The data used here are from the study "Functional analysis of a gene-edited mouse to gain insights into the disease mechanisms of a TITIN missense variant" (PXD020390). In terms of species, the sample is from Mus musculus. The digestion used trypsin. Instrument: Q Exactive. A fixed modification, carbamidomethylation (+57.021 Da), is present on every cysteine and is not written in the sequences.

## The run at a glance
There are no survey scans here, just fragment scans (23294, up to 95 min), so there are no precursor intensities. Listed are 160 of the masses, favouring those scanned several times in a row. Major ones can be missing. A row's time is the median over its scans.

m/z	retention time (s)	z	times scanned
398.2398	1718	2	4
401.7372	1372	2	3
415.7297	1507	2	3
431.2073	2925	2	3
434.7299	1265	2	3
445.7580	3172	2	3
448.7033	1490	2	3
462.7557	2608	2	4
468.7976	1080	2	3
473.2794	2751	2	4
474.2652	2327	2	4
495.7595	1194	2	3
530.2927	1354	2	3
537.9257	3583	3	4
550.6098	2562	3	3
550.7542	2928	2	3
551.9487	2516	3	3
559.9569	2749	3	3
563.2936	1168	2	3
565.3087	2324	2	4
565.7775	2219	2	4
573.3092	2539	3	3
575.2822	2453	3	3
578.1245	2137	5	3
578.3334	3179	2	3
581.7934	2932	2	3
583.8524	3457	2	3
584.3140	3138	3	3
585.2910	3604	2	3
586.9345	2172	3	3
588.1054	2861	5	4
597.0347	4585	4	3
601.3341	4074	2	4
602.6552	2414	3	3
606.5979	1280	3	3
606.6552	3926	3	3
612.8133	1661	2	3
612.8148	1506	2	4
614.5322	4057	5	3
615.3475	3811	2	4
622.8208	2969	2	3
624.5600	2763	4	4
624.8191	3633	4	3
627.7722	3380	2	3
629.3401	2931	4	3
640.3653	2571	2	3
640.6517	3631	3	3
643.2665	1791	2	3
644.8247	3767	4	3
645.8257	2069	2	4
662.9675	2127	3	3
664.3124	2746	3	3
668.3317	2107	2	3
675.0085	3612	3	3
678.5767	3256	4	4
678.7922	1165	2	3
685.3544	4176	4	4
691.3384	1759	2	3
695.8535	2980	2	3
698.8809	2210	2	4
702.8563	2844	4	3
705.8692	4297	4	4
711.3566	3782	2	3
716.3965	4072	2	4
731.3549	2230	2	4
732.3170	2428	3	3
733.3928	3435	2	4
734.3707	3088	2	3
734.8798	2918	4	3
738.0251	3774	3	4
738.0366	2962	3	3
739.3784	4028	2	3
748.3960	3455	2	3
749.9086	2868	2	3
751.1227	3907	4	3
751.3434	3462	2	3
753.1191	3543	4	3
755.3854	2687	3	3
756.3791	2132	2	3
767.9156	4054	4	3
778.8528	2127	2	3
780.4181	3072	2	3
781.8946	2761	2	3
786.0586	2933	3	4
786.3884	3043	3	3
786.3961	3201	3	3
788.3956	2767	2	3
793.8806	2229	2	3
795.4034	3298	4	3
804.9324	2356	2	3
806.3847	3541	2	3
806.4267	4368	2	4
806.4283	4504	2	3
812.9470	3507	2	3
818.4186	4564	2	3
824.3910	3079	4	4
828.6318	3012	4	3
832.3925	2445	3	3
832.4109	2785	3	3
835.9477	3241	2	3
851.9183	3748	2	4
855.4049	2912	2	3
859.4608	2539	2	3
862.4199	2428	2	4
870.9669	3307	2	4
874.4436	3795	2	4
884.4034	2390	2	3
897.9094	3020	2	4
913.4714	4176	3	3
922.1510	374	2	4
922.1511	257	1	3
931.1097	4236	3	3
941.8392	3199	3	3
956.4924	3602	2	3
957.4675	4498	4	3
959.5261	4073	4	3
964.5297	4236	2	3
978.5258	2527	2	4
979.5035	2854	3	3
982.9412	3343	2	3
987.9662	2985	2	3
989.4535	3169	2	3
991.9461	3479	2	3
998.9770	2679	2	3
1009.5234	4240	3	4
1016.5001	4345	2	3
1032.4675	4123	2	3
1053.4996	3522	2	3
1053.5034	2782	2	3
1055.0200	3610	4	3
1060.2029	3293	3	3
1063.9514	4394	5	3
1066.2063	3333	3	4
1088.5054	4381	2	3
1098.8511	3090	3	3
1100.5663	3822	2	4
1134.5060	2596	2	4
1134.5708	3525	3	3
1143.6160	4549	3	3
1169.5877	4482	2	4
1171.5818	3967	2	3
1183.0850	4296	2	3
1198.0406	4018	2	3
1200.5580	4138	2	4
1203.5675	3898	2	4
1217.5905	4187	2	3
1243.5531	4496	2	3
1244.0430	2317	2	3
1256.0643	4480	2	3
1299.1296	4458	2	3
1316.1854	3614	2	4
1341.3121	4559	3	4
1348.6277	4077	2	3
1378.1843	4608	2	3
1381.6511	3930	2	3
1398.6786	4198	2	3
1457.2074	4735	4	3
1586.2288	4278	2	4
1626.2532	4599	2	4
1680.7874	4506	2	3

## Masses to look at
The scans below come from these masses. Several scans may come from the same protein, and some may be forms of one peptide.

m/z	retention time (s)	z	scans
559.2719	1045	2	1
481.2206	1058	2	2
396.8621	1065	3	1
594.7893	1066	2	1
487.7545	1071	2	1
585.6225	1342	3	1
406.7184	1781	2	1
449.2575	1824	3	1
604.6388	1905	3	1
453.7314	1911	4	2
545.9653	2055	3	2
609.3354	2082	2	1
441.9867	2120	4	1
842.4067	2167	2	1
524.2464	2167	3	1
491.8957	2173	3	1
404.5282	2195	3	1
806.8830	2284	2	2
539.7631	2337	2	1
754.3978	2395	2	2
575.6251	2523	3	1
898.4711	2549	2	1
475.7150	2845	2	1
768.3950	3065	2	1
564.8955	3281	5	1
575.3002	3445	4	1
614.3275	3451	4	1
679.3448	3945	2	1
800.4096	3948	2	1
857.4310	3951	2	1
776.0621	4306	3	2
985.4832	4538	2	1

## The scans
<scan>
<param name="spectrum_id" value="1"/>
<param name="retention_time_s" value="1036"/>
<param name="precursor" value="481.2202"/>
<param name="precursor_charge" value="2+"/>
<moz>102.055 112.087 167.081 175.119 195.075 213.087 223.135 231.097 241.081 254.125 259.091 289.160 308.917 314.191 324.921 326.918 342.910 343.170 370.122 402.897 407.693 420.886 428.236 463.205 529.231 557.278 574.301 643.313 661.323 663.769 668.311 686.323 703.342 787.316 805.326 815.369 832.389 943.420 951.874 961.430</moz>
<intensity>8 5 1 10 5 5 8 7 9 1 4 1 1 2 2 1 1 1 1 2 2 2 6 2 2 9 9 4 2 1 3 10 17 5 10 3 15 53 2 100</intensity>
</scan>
Candidates, best first:
1. EEEENRR, probable, 95%
Protein: Troponin T, cardiac muscle (Tnnt2, P50752)
Peak labels: a1 102.055, Imm-R-NH3 112.087, y1 175.119, a2 231.097, b2-H2O 241.081, b2 259.091, y2-NH3 314.191, y5-H2O++ 343.170, b3-H2O 370.122, y6-H2O++ 407.693, y3-NH3 428.236, internal EENR 529.231, y4-NH3 557.278, y4 574.301, y5-NH3 686.323, y5 703.342, b6 787.316, y6-NH3 815.369, y6 832.389, p 961.430

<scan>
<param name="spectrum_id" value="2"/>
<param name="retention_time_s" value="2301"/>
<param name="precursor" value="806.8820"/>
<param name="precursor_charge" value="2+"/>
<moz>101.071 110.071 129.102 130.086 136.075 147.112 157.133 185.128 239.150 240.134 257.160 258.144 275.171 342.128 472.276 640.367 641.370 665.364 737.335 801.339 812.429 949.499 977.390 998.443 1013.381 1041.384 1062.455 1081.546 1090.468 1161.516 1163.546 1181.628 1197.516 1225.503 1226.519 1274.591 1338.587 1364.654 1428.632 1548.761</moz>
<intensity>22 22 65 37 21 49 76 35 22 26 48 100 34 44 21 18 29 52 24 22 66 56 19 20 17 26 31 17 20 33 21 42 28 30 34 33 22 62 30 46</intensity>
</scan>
Candidates, best first:
1. ALSNM(+15.99)MHFGGYIQK, uncertain, 55%
2. ALSNMM(+15.99)HFGGYIQK, uncertain, 40%
Protein: Troponin T, cardiac muscle (Tnnt2, P50752)
Peak labels (top candidate): Imm-Q 101.071, Imm-H 110.071, y1-H2O 129.102, y1-NH3 130.086, Imm-Y 136.075, y1 147.112, a2 157.133, b2 185.128, y2-H2O 257.160, y2-NH3 258.144, y2 275.171, y6 665.364, b7-CH4SO 737.335, b7 801.339, y7 812.429, y8 949.499, b10-CH4SO 998.443, b10 1062.455, b11-CH4SO 1161.516, a11 1197.516, b11 1225.503, b12-CH4SO 1274.591, b12 1338.587, y12 1428.632

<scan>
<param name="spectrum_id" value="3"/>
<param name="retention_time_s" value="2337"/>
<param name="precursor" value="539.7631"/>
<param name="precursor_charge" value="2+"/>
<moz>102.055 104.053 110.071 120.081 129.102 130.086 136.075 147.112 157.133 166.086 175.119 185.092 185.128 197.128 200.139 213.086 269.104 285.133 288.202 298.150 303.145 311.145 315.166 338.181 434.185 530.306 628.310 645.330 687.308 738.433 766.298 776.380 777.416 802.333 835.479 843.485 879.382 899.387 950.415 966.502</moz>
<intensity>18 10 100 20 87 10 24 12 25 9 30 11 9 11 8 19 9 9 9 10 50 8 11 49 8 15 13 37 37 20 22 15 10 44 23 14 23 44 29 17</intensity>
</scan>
Candidates, best first:
1. KALSNMMHF, secure, 99%
Protein: Troponin T, cardiac muscle (Tnnt2, P50752)
Peak labels: Imm-M 104.053, Imm-H 110.071, Imm-F 120.081, y1 166.086, b2 200.139, y2-H2O 285.133, y2 303.145, internal LSN 315.166, y3 434.185, b6-NH3 628.310, b6 645.330, y6 766.298, b7 776.380, y7 879.382, y8 950.415

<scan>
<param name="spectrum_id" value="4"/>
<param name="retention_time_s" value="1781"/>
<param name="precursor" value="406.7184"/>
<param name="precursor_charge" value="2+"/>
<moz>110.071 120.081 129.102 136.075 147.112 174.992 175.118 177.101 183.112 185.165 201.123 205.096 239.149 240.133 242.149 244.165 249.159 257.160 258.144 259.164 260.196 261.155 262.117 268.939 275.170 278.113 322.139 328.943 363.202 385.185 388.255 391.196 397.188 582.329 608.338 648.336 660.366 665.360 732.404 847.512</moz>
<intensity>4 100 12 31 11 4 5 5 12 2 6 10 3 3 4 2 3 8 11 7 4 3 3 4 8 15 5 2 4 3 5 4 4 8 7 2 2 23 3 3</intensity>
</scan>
Candidates, best first:
1. FGGYIQK, secure, 99%
Protein: Troponin T, cardiac muscle (Tnnt2, P50752)
Peak labels: Imm-F 120.081, y1-H2O 129.102, Imm-Y 136.075, y1 147.112, a2 177.101, b2 205.096, internal IQ 242.149, y2-H2O 257.160, y2-NH3 258.144, b3 262.117, y2 275.170, internal GGY 278.113, y3 388.255, internal GGYI 391.196, y5 608.338, y6-NH3 648.336, y6 665.360

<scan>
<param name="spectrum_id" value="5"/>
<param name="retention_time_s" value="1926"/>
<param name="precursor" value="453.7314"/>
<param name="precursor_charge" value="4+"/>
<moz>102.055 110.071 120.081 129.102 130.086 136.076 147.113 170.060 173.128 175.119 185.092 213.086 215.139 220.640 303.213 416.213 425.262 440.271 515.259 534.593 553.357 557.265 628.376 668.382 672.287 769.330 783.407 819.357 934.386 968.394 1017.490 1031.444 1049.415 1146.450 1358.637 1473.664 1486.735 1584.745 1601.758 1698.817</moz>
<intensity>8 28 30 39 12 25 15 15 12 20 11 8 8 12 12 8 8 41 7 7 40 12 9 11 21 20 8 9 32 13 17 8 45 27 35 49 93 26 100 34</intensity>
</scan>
Candidates, best first:
1. IPDGERVDFDDIHRK, secure, 99%
Protein: Troponin T, cardiac muscle (Tnnt2, P50752)
Peak labels: Imm-E 102.055, Imm-H 110.071, Imm-F 120.081, y1-H2O 129.102, y1-NH3 130.086, y1 147.113, internal PD-CO 185.092, internal PD 213.086, y3++ 220.640, y2 303.213, y3 440.271, y13+++ 534.593, y4 553.357, y5 668.382, y6 783.407, y12 1486.735, y13-NH3 1584.745, y13 1601.758, y14 1698.817

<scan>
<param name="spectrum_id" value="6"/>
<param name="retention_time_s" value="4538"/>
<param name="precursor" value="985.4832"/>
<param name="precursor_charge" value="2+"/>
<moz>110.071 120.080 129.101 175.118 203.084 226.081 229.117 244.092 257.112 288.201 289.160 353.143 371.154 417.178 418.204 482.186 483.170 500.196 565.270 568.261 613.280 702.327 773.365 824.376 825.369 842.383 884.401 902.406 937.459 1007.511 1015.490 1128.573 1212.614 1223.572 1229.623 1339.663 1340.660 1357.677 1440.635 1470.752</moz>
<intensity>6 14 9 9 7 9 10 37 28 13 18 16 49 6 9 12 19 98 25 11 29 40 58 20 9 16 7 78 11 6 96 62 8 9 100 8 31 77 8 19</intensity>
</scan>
Candidates, best first:
1. (+27.99)-DLNELQTLIEAHFENR, favoured, 70%
Protein: Troponin T, cardiac muscle (Tnnt2, P50752), if the peptide is right
Peak labels: Imm-H 110.071, Imm-F 120.080, y1 175.118, internal NE-H2O 226.081, a2 229.117, internal NE 244.092, b2 257.112, y2 289.160, b3-H2O 353.143, b3 371.154, y3 418.204, b4-H2O 482.186, b4-NH3 483.170, b4 500.196, y4 565.270, b5 613.280, y5 702.327, y6 773.365, b7-H2O 824.376, b7 842.383, y7-H2O 884.401, y7 902.406, b8-H2O 937.459, y8 1015.490, y9 1128.573, y10 1229.623, y11-H2O 1339.663, y11-NH3 1340.660, y11 1357.677, y12 1470.752

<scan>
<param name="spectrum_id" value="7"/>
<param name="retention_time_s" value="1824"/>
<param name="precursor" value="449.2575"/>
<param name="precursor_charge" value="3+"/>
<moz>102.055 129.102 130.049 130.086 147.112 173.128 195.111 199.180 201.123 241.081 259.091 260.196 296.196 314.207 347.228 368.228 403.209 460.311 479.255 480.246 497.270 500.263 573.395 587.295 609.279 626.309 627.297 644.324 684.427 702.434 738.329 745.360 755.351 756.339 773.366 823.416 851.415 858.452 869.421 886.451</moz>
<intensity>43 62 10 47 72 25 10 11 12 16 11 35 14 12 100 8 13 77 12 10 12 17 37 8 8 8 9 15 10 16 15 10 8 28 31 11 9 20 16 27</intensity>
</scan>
Candidates, best first:
1. KKEEEELISLK, secure, 99%
Protein: Troponin T, cardiac muscle (Tnnt2, P50752)
Peak labels: Imm-E 102.055, b2++ 129.102, y1-NH3 130.086, y1 147.112, internal IS-CO 173.128, internal IS 201.123, internal EE-H2O 241.081, internal EE 259.091, y2 260.196, internal LIS-H2O 296.196, internal LIS 314.207, y3 347.228, b3-H2O 368.228, y4 460.311, b4-H2O 497.270, y5 573.395, b5-H2O 626.309, b5-NH3 627.297, b5 644.324, y6-H2O 684.427, y6 702.434, b6-H2O 755.351, b6-NH3 756.339, b6 773.366, a7 858.452, b7-NH3 869.421, b7 886.451

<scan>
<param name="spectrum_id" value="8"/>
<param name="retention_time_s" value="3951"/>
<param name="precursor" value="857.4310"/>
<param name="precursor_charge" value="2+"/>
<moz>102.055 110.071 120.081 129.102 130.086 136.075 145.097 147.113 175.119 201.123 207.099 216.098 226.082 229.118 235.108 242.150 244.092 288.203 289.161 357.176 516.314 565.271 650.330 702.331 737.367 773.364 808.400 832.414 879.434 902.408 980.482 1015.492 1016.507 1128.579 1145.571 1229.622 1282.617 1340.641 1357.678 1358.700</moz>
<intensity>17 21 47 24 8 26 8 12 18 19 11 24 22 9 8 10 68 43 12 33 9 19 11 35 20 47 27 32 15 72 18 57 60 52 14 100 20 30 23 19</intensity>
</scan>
Candidates, best first:
1. NELQTLIEAHFENR, secure, 99%
Protein: Troponin T, cardiac muscle (Tnnt2, P50752)
Peak labels: Imm-E 102.055, Imm-H 110.071, Imm-F 120.081, y1 175.119, a2 216.098, b2-H2O 226.082, internal LQ 242.150, b2 244.092, y2 289.161, b3 357.176, y4 565.271, y5 702.331, y6 773.364, y7 902.408, y8 1015.492, y9 1128.579, y10 1229.622, y11 1357.678

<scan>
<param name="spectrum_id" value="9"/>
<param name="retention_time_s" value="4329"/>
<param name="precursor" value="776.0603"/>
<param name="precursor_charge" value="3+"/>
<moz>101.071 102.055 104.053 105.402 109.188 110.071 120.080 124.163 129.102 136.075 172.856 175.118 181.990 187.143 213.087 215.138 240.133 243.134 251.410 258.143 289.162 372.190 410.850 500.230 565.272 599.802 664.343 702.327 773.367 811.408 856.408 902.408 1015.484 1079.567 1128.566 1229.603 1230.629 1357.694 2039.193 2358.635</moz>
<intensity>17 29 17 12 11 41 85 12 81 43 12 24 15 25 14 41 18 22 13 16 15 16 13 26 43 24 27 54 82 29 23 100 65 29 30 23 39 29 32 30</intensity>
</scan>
Against scan 8, the neutral mass is about 612.31 Da heavier. The peaks in common include that scan's y4, y5, y6, y7, y8, y9, y10 and y11. Shifted by that mass: scan 8's b2 to 856.408 (b7 here).
Candidates, best first:
1. (+27.99)-VEKDLNELQTLIEAHFENR, probable, 85%
Protein: Troponin T, cardiac muscle (Tnnt2, P50752)
Peak labels: Imm-Q 101.071, Imm-E 102.055, Imm-H 110.071, Imm-F 120.080, y1 175.118, internal TL-CO 187.143, internal TL 215.138, internal EK-H2O 240.133, internal EL 243.134, internal EK 258.143, y2 289.162, b4 500.230, y4 565.272, b10++ 599.802, y5 702.327, y6 773.367, b7 856.408, y7 902.408, y8 1015.484, y9 1128.566, y10 1229.603, y11 1357.694

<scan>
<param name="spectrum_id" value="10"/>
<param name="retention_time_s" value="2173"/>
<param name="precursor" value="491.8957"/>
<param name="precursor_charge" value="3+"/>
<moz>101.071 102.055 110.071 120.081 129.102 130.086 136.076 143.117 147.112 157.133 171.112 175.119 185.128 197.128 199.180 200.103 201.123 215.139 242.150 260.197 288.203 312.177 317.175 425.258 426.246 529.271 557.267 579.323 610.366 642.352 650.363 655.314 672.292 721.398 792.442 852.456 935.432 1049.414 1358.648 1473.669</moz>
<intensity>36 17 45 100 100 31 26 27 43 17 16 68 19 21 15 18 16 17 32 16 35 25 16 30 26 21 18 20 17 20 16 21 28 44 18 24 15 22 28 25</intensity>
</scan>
Candidates, best first:
1. DGERVDFDDIHR, secure, 99%
Protein: Troponin T, cardiac muscle (Tnnt2, P50752)
Peak labels: Imm-E 102.055, Imm-H 110.071, Imm-F 120.081, y1 175.119, y2 312.177, y3 425.258, a5 529.271, b5 557.267, y5 655.314, b6 672.292, b9 1049.414, y11 1358.648, p 1473.669

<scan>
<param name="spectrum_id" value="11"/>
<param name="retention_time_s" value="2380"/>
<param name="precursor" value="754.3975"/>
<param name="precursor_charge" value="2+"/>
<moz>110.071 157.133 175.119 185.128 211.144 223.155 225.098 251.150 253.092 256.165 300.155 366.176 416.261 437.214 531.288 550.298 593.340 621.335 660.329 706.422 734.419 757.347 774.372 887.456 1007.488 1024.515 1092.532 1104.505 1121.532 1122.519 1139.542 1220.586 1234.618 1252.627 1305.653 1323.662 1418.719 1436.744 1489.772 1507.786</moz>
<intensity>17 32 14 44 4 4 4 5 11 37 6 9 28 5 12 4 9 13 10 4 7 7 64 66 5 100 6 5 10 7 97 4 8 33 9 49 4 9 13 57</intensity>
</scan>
Candidates, best first:
1. ALAIDHLNEDQLR, secure, 99%
Protein: Troponin T, cardiac muscle (Tnnt2, P50752)
Peak labels: Imm-H 110.071, a2 157.133, y1 175.119, b2 185.128, internal HL-CO 223.155, internal DH-CO 225.098, internal HL 251.150, internal DH 253.092, b3 256.165, internal AID 300.155, internal IDH 366.176, y3 416.261, internal AIDH 437.214, y4 531.288, a6 593.340, b6 621.335, y5 660.329, a7 706.422, b7 734.419, y6-NH3 757.347, y6 774.372, y7 887.456, y8-NH3 1007.488, y8 1024.515, b10 1092.532, y9-H2O 1121.532, y9-NH3 1122.519, y9 1139.542, b11 1220.586, y10-H2O 1234.618, y10 1252.627, y11-H2O 1305.653, y11 1323.662, y12 1436.744, p 1507.786

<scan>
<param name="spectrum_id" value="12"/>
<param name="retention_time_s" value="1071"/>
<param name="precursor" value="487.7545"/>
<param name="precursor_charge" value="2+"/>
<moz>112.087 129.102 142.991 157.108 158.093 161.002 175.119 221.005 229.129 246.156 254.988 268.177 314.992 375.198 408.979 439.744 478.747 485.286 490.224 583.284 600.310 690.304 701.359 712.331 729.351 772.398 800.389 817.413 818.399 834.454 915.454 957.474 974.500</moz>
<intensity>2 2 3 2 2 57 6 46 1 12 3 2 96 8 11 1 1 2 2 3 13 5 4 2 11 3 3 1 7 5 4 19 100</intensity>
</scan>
Candidates, best first:
1. RKAEDEAR, secure, 99%
Protein: Troponin T, cardiac muscle (Tnnt2, P50752)
Peak labels: Imm-R-NH3 112.087, y1-H2O 157.108, y1-NH3 158.093, y1 175.119, y2-NH3 229.129, y2 246.156, b2-NH3 268.177, y3 375.198, p-H2O++ 478.747, b4 485.286, y4 490.224, b5-NH3 583.284, b5 600.310, y6 690.304, a6 701.359, b6-NH3 712.331, b6 729.351, a7 772.398, b7 800.389, y7 818.399, p 974.500

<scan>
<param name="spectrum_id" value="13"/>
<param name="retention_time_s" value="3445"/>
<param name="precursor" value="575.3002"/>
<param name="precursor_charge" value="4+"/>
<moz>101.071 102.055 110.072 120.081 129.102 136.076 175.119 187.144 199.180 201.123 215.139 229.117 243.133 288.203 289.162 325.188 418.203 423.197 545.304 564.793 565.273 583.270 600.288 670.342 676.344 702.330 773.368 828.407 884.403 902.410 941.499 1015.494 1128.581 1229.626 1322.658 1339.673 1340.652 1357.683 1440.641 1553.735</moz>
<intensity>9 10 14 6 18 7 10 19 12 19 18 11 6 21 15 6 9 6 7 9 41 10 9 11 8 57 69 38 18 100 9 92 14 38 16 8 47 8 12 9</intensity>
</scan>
Against scan 9, this peptide measures about 27.99 Da lighter. Shared peaks include scan 9's y4, y5, y6, y7, y8, y9, y10 and y11. Shifted by that mass: scan 9's b7 to 828.407.
Candidates, best first:
1. VEKDLNELQTLIEAHFENR, secure, 99%
Protein: Troponin T, cardiac muscle (Tnnt2, P50752)
Peak labels: Imm-Q 101.071, Imm-E 102.055, Imm-H 110.072, Imm-F 120.081, y1 175.119, internal TL-CO 187.144, a2 201.123, internal TL 215.139, b2 229.117, internal EL 243.133, y2 289.162, y3 418.203, y9++ 564.793, y4 565.273, y11-H2O++ 670.342, y5 702.330, y6 773.368, b7 828.407, y7-H2O 884.403, y7 902.410, b8 941.499, y8 1015.494, y9 1128.581, y10 1229.626, y11-H2O 1339.673, y11-NH3 1340.652, y11 1357.683

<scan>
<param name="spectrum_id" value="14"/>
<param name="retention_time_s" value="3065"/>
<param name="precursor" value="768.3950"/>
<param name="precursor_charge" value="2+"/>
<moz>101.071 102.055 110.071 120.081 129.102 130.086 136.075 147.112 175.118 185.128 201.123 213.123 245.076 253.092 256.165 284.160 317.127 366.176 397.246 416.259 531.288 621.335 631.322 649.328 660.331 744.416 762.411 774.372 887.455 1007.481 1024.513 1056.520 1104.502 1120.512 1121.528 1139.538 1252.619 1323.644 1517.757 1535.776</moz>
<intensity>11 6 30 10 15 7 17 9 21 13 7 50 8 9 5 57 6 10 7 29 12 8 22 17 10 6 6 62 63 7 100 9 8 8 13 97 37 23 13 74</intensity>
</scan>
Against scan 11, this peptide measures about 27.99 Da heavier. Shared peaks include that scan's y3, y4, y5, y6, y7, y8, y9 and y10. Shifted by that mass: that scan's b2 to 213.123, b3 to 284.160, b6 to 649.328, b7 to 762.411, b10 to 1120.512.
Candidates, best first:
1. (+27.99)-ALAIDHLNEDQLR, probable, 85%
Protein: Troponin T, cardiac muscle (Tnnt2, P50752)
Peak labels: Imm-Q 101.071, Imm-E 102.055, Imm-H 110.071, y1 175.118, a2 185.128, b2 213.123, internal ED 245.076, internal DH 253.092, a3 256.165, b3 284.160, internal IDH 366.176, b4 397.246, y3 416.259, y4 531.288, a6 621.335, b6-H2O 631.322, b6 649.328, y5 660.331, b7 762.411, y6 774.372, y7 887.455, y8-NH3 1007.481, y8 1024.513, b10 1120.512, y9-H2O 1121.528, y9 1139.538, y10 1252.619, p 1535.776

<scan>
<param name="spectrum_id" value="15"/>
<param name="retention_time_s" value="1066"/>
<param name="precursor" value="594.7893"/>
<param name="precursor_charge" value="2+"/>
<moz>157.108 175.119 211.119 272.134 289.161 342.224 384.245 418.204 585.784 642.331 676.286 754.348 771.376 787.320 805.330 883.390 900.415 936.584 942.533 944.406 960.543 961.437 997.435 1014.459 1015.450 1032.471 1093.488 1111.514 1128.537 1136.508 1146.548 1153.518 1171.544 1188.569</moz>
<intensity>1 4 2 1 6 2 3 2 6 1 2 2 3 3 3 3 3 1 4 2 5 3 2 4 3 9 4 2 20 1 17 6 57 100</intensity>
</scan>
Candidates, best first:
1. ARREEEENR, secure, 99%
Protein: Troponin T, cardiac muscle (Tnnt2, P50752)
Peak labels: y1-H2O 157.108, y1 175.119, b2-NH3 211.119, y2-NH3 272.134, y2 289.161, b3 384.245, y3 418.204, p-H2O++ 585.784, b5 642.331, y5 676.286, b6-NH3 754.348, b6 771.376, y6-H2O 787.320, y6 805.330, b7-NH3 883.390, b7 900.415, y7-NH3 944.406, y7 961.437, b8-NH3 997.435, b8 1014.459, p 1188.569

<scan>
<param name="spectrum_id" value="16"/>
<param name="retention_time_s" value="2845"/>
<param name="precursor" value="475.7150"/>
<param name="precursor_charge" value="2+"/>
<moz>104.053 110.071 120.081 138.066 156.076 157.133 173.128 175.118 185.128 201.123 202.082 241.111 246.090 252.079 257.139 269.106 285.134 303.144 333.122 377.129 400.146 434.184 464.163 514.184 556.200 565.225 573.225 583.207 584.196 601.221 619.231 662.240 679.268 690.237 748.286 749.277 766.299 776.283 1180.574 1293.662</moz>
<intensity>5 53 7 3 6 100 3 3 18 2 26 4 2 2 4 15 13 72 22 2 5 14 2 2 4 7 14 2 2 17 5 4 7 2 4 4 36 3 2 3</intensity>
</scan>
Relative to scan 3, this peptide measures about 128.10 Da lighter. Recurring here: scan 3's y2, y3 and y6.
Candidates, best first:
1. ALSNMMHF, secure, 99%
Protein: Troponin T, cardiac muscle (Tnnt2, P50752)
Peak labels: Imm-M 104.053, Imm-H 110.071, Imm-F 120.081, a2 157.133, internal LS-CO 173.128, b2 185.128, internal LS 201.123, internal SN 202.082, internal MH-CO 241.111, internal NM 246.090, internal MH 269.106, y2-H2O 285.134, y2 303.144, internal SNM 333.122, internal NMM 377.129, internal MMH 400.146, y3 434.184, internal SNMM 464.163, y4 565.225, y5-NH3 662.240, y5 679.268, y6-H2O 748.286, y6-NH3 749.277, y6 766.299

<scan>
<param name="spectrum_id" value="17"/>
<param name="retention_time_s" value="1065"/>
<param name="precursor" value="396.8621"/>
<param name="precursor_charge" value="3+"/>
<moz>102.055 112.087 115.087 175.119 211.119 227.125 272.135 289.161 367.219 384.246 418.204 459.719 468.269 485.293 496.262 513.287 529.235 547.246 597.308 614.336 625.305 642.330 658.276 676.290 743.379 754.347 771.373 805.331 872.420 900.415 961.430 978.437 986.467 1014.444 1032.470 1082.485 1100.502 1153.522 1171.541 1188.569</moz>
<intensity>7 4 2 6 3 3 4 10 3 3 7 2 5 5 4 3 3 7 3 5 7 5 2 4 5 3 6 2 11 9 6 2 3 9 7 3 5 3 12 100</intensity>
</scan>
The same neutral mass as scan 15, at another charge and at about the same time. Shared peaks include that scan's b6, b7, y1, y2, y3, y5, y6 and y7.
Candidates, best first:
1. ARREEEENR, secure, 99%
Protein: Troponin T, cardiac muscle (Tnnt2, P50752)
Peak labels: Imm-E 102.055, Imm-R-NH3 112.087, y1 175.119, b2-NH3 211.119, y2-NH3 272.135, y2 289.161, b3-NH3 367.219, b3 384.246, y3 418.204, a4 485.293, b4-NH3 496.262, b4 513.287, y4-H2O 529.235, y4 547.246, a5 614.336, b5-NH3 625.305, b5 642.330, y5-H2O 658.276, y5 676.290, a6 743.379, b6-NH3 754.347, b6 771.373, y6 805.331, a7 872.420, b7 900.415, y7 961.430, y8-NH3 1100.502, p 1188.569

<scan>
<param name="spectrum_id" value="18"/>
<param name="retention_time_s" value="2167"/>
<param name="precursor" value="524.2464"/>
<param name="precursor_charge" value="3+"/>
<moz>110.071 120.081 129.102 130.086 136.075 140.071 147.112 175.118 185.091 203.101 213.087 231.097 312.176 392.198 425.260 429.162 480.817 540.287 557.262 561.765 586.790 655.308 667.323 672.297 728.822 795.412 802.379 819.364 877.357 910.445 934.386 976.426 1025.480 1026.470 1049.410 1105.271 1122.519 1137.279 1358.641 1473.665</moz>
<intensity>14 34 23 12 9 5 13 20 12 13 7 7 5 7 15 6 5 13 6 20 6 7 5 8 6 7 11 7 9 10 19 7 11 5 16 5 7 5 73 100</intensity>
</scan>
Against scan 10, this peptide measures about 97.05 Da heavier. Recurring here: scan 10's y1, y2, y3, y5 and y11.
Candidates, best first:
1. PDGERVDFDDIHR, secure, 99%
Protein: Troponin T, cardiac muscle (Tnnt2, P50752)
Peak labels: Imm-H 110.071, Imm-F 120.081, y1 175.118, a2 185.091, b2 213.087, y2 312.176, y3 425.260, y4 540.287, y9++ 586.790, y5 655.308, y12-NH3++ 728.822, y6 802.379, y11 1358.641, y12 1473.665

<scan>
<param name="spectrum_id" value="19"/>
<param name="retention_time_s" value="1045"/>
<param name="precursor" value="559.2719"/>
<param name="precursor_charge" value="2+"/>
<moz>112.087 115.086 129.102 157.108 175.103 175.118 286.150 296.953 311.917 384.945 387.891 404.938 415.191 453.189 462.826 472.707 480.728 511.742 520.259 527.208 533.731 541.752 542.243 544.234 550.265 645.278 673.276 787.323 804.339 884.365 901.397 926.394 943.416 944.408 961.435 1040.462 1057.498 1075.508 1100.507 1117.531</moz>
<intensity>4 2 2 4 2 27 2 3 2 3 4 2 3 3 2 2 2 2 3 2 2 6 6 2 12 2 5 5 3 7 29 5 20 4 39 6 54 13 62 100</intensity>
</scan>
Against scan 1, this peptide measures about 156.10 Da heavier. Recurring here: that scan's y1. Shifted by that mass: scan 1's b2 to 415.191 (b3 here), b6 to 943.416 (b7 here).
Candidates, best first:
1. REEEENRR, secure, 99%
Protein: Troponin T, cardiac muscle (Tnnt2, P50752)
Peak labels: Imm-R-NH3 112.087, y1-H2O 157.108, y1 175.118, b2 286.150, b3 415.191, y7-NH3++ 472.707, b4-NH3 527.208, b4 544.234, p-H2O++ 550.265, a5 645.278, b5 673.276, b6 787.323, b7-NH3 926.394, b7 943.416, y7-NH3 944.408, y7 961.435, p 1117.531

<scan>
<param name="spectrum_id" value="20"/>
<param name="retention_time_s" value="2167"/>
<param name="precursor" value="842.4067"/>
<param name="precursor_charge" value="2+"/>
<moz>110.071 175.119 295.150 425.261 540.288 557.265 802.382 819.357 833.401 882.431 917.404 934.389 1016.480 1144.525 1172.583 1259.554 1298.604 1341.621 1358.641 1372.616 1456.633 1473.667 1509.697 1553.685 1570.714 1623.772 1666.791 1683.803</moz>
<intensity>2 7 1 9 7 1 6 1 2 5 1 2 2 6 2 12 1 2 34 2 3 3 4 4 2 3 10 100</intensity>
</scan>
Relative to scan 18, the neutral mass is about 113.08 Da heavier. The peaks in common include that scan's y1, y3, y4, y6, y11 and y12.
Candidates, best first:
1. IPDGERVDFDDIHR, secure, 99%
Protein: Troponin T, cardiac muscle (Tnnt2, P50752)
Peak labels: Imm-H 110.071, y1 175.119, y2-NH3 295.150, y3 425.261, y4 540.288, y6 802.382, p-H2O++ 833.401, b8 882.431, y7 917.404, y8 1016.480, b10 1144.525, y9 1172.583, b11 1259.554, y11-NH3 1341.621, y11 1358.641, y12-NH3 1456.633, y12 1473.667, b13 1509.697, y13-NH3 1553.685, y13 1570.714, p 1683.803

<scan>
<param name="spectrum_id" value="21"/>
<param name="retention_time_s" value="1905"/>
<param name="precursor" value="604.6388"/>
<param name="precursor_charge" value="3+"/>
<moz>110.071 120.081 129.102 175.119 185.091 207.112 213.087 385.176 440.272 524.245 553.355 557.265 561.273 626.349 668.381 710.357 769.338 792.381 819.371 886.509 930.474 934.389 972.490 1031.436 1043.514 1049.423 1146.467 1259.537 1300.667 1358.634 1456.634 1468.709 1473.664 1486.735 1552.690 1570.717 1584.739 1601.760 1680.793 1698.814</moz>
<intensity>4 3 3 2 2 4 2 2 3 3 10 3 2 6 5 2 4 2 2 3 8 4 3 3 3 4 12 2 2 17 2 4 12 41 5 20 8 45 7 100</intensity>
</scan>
The same neutral mass as scan 5, in a different charge state and at about the same time. The peaks in common include scan 5's y3, y4, y5, y12, y13 and y14.
Candidates, best first:
1. IPDGERVDFDDIHRK, secure, 99%
Protein: Troponin T, cardiac muscle (Tnnt2, P50752)
Peak labels: Imm-H 110.071, Imm-F 120.081, y1-H2O 129.102, internal PD-CO 185.091, internal PD 213.087, y3 440.272, y4 553.355, y5 668.381, y13-H2O++ 792.381, y7 930.474, y10 1300.667, y12 1486.735, y13-NH3 1584.739, y13 1601.760, y14-H2O 1680.793, y14 1698.814

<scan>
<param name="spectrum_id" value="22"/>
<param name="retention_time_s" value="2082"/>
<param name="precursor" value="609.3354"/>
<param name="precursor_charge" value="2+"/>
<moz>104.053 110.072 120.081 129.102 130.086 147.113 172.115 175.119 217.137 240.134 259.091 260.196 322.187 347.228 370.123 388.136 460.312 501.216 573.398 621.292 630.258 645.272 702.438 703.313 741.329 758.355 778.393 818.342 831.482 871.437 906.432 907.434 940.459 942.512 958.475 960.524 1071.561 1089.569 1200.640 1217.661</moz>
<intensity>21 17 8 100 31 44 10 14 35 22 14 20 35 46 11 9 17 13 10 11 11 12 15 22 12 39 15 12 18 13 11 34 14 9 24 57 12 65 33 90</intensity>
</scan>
Compared with scan 7, this peptide measures about 128.09 Da lighter. The peaks in common include that scan's y1, y2, y3, y4, y5 and y6. Moved by the same mass: scan 7's b6 to 645.272 (b5 here), b7 to 758.355 (b6 here).
Candidates, best first:
1. KEEEELISLK, secure, 99%
Protein: Troponin T, cardiac muscle (Tnnt2, P50752)
Peak labels: y1-H2O 129.102, y1-NH3 130.086, y1 147.113, b2-H2O 240.134, internal EE 259.091, y2 260.196, y3 347.228, internal EEE-H2O 370.123, internal EEE 388.136, y4 460.312, internal EEEL 501.216, y5 573.398, b5 645.272, y6 702.438, b6-NH3 741.329, b6 758.355, y7 831.482, b7 871.437, b8-H2O 940.459, y8-H2O 942.512, b8 958.475, y8 960.524, b9 1071.561, y9 1089.569, p 1217.661

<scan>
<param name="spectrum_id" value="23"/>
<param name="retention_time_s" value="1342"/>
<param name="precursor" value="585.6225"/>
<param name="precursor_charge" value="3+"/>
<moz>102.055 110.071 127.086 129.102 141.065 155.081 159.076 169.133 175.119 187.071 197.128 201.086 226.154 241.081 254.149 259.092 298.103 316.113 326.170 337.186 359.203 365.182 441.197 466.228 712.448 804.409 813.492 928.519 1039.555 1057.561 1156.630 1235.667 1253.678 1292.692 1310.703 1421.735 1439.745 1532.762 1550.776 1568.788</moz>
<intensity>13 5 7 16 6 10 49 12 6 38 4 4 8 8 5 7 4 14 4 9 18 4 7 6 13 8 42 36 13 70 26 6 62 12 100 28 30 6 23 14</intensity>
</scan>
Candidates, best first:
1. DAEEGPVEDTKPKPSR, secure, 99%
Protein: Troponin T, cardiac muscle (Tnnt2, P50752)
Peak labels: Imm-E 102.055, internal GP-CO 127.086, internal GP 155.081, a2 159.076, internal PV-CO 169.133, y1 175.119, b2 187.071, internal PV 197.128, internal AE 201.086, internal KP 226.154, internal EE-H2O 241.081, internal GPV 254.149, internal EE 259.092, b3-H2O 298.103, b3 316.113, internal PVE 326.170, y3 359.203, internal PVED 441.197, y6 712.448, y7 813.492, y8 928.519, y9-H2O 1039.555, y9 1057.561, y10 1156.630, y11-H2O 1235.667, y11 1253.678, y12-H2O 1292.692, y12 1310.703, y13-H2O 1421.735, y13 1439.745, y14-H2O 1550.776, y14 1568.788

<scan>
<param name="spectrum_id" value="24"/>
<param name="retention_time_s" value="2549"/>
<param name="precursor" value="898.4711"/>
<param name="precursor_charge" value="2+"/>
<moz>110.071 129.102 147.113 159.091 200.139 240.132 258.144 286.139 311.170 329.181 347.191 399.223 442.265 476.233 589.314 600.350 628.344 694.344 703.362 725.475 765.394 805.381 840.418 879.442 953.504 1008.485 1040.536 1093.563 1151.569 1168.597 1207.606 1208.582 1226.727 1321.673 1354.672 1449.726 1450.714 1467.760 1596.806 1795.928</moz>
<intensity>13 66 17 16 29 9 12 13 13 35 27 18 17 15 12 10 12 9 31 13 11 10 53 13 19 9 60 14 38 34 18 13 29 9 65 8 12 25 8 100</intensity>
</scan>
Candidates, best first:
1. AKELWQSIHNLEAEK, secure, 99%
Protein: Troponin T, cardiac muscle (Tnnt2, P50752)
Peak labels: Imm-H 110.071, y1-H2O 129.102, y1 147.113, Imm-W 159.091, b2 200.139, y2-H2O 258.144, b3-H2O 311.170, b3 329.181, y3 347.191, b4 442.265, y4 476.233, y5 589.314, a5 600.350, b5 628.344, y6 703.362, y7 840.418, y8 953.504, y9 1040.536, y10-NH3 1151.569, y10 1168.597, y11 1354.672, y12 1467.760, y13 1596.806, p 1795.928

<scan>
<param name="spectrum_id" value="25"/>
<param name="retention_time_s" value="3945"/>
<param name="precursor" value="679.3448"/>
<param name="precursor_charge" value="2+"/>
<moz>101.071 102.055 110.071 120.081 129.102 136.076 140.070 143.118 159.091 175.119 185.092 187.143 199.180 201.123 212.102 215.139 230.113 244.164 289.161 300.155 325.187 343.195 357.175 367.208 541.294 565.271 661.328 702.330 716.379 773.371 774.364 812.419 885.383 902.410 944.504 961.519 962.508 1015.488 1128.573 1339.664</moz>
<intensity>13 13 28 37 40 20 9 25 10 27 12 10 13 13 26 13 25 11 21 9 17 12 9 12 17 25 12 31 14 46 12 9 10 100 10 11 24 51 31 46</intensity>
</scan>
Against scan 8, the neutral mass is about 356.17 Da lighter. Recurring here: scan 8's y1, y2, y4, y5, y6, y7, y8 and y9.
Candidates, best first:
1. QTLIEAHFENR, secure, 99%
Protein: Troponin T, cardiac muscle (Tnnt2, P50752)
Peak labels: a1 101.071, Imm-E 102.055, Imm-H 110.071, Imm-F 120.081, y1 175.119, internal TL-CO 187.143, b2-H2O 212.102, internal TL 215.139, b2 230.113, y2 289.161, b3-H2O 325.187, b3 343.195, y4 565.271, y5 702.330, y6 773.371, y7-NH3 885.383, y7 902.410, y8 1015.488, y9 1128.573

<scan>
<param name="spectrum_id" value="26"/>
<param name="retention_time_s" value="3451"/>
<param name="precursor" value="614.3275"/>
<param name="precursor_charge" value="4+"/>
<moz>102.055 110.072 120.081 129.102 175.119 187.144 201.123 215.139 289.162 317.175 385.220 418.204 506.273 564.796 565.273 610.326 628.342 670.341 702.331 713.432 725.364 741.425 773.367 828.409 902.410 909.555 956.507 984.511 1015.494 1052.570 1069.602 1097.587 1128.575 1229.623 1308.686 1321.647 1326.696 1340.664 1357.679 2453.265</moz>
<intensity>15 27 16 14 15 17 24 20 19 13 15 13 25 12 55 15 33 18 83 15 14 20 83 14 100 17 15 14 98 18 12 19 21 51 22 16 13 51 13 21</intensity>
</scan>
Relative to scan 13, this peptide measures about 156.11 Da heavier. Recurring here: that scan's y5, y6, y7, y8, y9, y9++, y10 and y11. Shifted by that mass: that scan's b2 to 385.220 (b3 here), b7 to 984.511 (b8 here), b8 to 1097.587 (b9 here).
Candidates, best first:
1. RVEKDLNELQTLIEAHFENR, probable, 90%
Protein: Troponin T, cardiac muscle (Tnnt2, P50752)
Peak labels: Imm-E 102.055, Imm-H 110.072, b2-NH3++ 120.081, y1 175.119, internal TL-CO 187.144, internal TL 215.139, y2 289.162, b3 385.220, y3 418.204, y9++ 564.796, y4 565.273, b5-H2O 610.326, b5 628.342, y11-H2O++ 670.341, y5 702.331, a6 713.432, b6 741.425, y6 773.367, y7 902.410, b8 984.511, y8 1015.494, a9 1069.602, b9 1097.587, y9 1128.575, y10 1229.623, b11-H2O 1308.686, b11 1326.696, y11-NH3 1340.664, y11 1357.679

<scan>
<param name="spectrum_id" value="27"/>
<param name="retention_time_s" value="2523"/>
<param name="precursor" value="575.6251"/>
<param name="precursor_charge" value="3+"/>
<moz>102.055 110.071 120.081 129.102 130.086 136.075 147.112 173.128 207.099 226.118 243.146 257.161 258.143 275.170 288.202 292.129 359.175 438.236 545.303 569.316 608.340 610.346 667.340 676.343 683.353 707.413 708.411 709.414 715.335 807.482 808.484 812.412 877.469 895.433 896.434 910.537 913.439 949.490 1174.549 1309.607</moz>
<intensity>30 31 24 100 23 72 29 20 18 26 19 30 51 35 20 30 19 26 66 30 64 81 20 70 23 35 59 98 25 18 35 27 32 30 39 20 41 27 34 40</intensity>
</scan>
Against scan 4, the neutral mass is about 912.43 Da heavier. The peaks in common include that scan's y1, y2 and y5. Shifted by that mass: that scan's b3 to 1174.549 (b11 here).
Candidates, best first:
1. KALSNMMHFGGYIQK, probable, 90%
Protein: Troponin T, cardiac muscle (Tnnt2, P50752)
Peak labels: Imm-H 110.071, Imm-F 120.081, y1-H2O 129.102, y1-NH3 130.086, Imm-Y 136.075, y1 147.112, y2-H2O 257.161, y2-NH3 258.143, y2 275.170, y5 608.340, b8-H2O 895.433, b8 913.439, y8 949.490, b11 1174.549

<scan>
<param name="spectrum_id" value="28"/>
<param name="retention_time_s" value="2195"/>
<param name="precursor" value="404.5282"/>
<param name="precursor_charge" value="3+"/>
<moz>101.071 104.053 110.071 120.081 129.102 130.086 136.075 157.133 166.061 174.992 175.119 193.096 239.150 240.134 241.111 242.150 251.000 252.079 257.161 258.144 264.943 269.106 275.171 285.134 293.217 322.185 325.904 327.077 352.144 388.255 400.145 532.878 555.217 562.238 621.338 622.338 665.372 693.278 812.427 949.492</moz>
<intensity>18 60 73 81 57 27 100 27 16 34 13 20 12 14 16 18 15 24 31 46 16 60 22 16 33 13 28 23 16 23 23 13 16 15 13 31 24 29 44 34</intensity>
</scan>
Compared with scan 4, the neutral mass is about 399.14 Da heavier. Shared peaks include that scan's y2, y3 and y6.
Candidates, best first:
1. MMHFGGYIQK, secure, 99%
Protein: Troponin T, cardiac muscle (Tnnt2, P50752)
Peak labels: Imm-Q 101.071, Imm-M 104.053, Imm-H 110.071, Imm-F 120.081, y1-H2O 129.102, y1-NH3 130.086, Imm-Y 136.075, internal MH-CO 241.111, internal IQ 242.150, y2-H2O 257.161, y2-NH3 258.144, internal MH 269.106, y2 275.171, internal HF 285.134, y3 388.255, b3 400.145, y6 665.372, y7 812.427, y8 949.492

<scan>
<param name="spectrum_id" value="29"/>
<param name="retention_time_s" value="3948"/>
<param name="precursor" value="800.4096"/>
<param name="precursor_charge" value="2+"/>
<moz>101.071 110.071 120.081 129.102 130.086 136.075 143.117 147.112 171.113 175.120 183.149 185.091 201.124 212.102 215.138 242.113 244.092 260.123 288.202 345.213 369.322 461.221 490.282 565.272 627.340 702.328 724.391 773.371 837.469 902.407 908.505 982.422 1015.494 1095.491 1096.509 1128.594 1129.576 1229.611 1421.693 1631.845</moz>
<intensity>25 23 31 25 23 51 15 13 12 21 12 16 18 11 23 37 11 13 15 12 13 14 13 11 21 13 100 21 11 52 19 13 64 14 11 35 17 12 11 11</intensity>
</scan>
Against scan 8, this peptide measures about 114.04 Da lighter. Shared peaks include that scan's y1, y4, y5, y6, y7, y8, y9 and y10.
Candidates, best first:
1. ELQTLIEAHFENR, secure, 99%
Protein: Troponin T, cardiac muscle (Tnnt2, P50752)
Peak labels: Imm-Q 101.071, Imm-H 110.071, Imm-F 120.081, y1 175.120, a2 215.138, y4 565.272, y5 702.328, y6 773.371, y7 902.407, y8 1015.494, y9 1128.594, y10 1229.611

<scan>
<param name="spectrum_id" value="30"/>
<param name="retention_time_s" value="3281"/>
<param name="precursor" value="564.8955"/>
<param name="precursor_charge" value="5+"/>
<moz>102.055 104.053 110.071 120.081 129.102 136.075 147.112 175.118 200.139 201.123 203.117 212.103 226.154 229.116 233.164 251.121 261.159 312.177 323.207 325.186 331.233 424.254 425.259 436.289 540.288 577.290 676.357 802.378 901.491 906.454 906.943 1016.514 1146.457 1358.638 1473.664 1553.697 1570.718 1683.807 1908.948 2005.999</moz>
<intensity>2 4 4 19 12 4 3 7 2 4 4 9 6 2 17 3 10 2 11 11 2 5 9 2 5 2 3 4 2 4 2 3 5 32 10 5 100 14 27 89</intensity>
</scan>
Compared with scan 20, the neutral mass is about 1136.64 Da heavier. Recurring here: that scan's y1, y3, y4, y6, y11, y12 and y13.
Candidates, best first:
1. LFMPNLVPPKIPDGERVDFDDIHR, secure, 99%
Protein: Troponin T, cardiac muscle (Tnnt2, P50752)
Peak labels: Imm-E 102.055, Imm-M 104.053, Imm-H 110.071, Imm-F 120.081, y1 175.118, internal DI-CO 201.123, internal PN 212.103, internal PK 226.154, internal DI 229.116, a2 233.164, b2 261.159, y2 312.177, internal PPK 323.207, internal PNL 325.186, internal PNLV 424.254, y3 425.259, internal PPKI 436.289, y4 540.288, y6 802.378, y15++ 906.454, y11 1358.638, y12 1473.664, y13-NH3 1553.697, y13 1570.718, y14 1683.807, y16 1908.948, y17 2005.999

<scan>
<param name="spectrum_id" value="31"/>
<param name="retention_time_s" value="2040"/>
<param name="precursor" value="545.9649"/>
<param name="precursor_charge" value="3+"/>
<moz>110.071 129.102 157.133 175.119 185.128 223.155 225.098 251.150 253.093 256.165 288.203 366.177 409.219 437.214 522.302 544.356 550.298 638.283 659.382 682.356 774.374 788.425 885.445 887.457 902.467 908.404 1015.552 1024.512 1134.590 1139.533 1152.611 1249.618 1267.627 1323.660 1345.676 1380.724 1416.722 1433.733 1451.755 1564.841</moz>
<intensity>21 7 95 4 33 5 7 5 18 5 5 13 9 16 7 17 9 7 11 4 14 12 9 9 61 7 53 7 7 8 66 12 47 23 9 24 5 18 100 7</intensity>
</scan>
Candidates, best first: no peptide assigned

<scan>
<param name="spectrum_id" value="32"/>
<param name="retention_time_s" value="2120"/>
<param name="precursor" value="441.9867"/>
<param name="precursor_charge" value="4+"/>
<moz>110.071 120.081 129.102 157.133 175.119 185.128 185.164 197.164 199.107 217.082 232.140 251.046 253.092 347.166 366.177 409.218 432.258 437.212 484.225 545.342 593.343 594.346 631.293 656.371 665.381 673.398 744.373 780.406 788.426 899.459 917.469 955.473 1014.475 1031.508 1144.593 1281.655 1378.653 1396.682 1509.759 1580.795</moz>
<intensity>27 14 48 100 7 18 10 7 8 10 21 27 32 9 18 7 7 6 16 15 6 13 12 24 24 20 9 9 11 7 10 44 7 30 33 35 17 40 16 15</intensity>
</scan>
Relative to scan 11, this peptide measures about 257.14 Da heavier. Shared peaks include that scan's b2. Shifted by that mass: that scan's y1 to 432.258 (y3 here), y3 to 673.398 (y5 here), y4 to 788.426 (y6 here), y5 to 917.469 (y7 here), y6 to 1031.508 (y8 here).
Candidates, best first:
1. ALAIDHLNEDQLREK, secure, 99%
Protein: Troponin T, cardiac muscle (Tnnt2, P50752)
Peak labels: Imm-H 110.071, y1-H2O 129.102, a2 157.133, b2 185.128, internal DH 253.092, internal IDH 366.177, y3 432.258, internal AIDH 437.212, y4 545.342, y5-NH3 656.371, y5 673.398, y6 788.426, y7-H2O 899.459, y7 917.469, y8-NH3 1014.475, y8 1031.508, y9 1144.593, y10 1281.655, y11 1396.682, y12 1509.759, y13 1580.795

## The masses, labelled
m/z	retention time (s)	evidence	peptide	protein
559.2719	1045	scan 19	REEEENRR	Tnnt2
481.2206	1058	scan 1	EEEENRR	Tnnt2
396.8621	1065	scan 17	ARREEEENR	Tnnt2
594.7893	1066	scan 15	ARREEEENR	Tnnt2
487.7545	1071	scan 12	RKAEDEAR	Tnnt2
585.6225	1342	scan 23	DAEEGPVEDTKPKPSR	Tnnt2
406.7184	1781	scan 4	FGGYIQK	Tnnt2
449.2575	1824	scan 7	KKEEEELISLK	Tnnt2
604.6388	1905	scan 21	IPDGERVDFDDIHRK	Tnnt2
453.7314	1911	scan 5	IPDGERVDFDDIHRK	Tnnt2
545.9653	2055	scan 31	no label	-
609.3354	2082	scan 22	KEEEELISLK	Tnnt2
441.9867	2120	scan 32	ALAIDHLNEDQLREK	Tnnt2
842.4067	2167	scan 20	IPDGERVDFDDIHR	Tnnt2
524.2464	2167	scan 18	PDGERVDFDDIHR	Tnnt2
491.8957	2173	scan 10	DGERVDFDDIHR	Tnnt2
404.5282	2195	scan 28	MMHFGGYIQK	Tnnt2
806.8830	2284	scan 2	ALSNM(+15.99)MHFGGYIQK (site uncertain)	Tnnt2
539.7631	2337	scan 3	KALSNMMHF	Tnnt2
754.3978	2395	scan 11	ALAIDHLNEDQLR	Tnnt2
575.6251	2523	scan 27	KALSNMMHFGGYIQK	Tnnt2
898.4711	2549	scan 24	AKELWQSIHNLEAEK	Tnnt2
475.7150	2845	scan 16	ALSNMMHF	Tnnt2
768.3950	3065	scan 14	(+27.99)-ALAIDHLNEDQLR	Tnnt2
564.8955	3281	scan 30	LFMPNLVPPKIPDGERVDFDDIHR	Tnnt2
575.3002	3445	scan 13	VEKDLNELQTLIEAHFENR	Tnnt2
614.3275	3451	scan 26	RVEKDLNELQTLIEAHFENR	Tnnt2
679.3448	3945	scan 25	QTLIEAHFENR	Tnnt2
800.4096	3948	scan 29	ELQTLIEAHFENR	Tnnt2
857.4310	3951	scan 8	NELQTLIEAHFENR	Tnnt2
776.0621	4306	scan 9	(+27.99)-VEKDLNELQTLIEAHFENR	Tnnt2
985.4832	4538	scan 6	(+27.99)-DLNELQTLIEAHFENR (uncertain)	Tnnt2, if the peptide is right

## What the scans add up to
- Scans 1, 2, 3, 4, 5, 7, 8, 9, 10, 11, 12, 13, 14, 15, 16, 17, 18, 19, 20, 21, 22, 23, 24, 25, 26, 27, 28, 29, 30 and 32: 26 peptides of Troponin T, cardiac muscle (Tnnt2, P50752). These scans cover residues 66-137, 170-186, 189-203 and 231-260 of its 301 residues. Scan 6 may belong here too.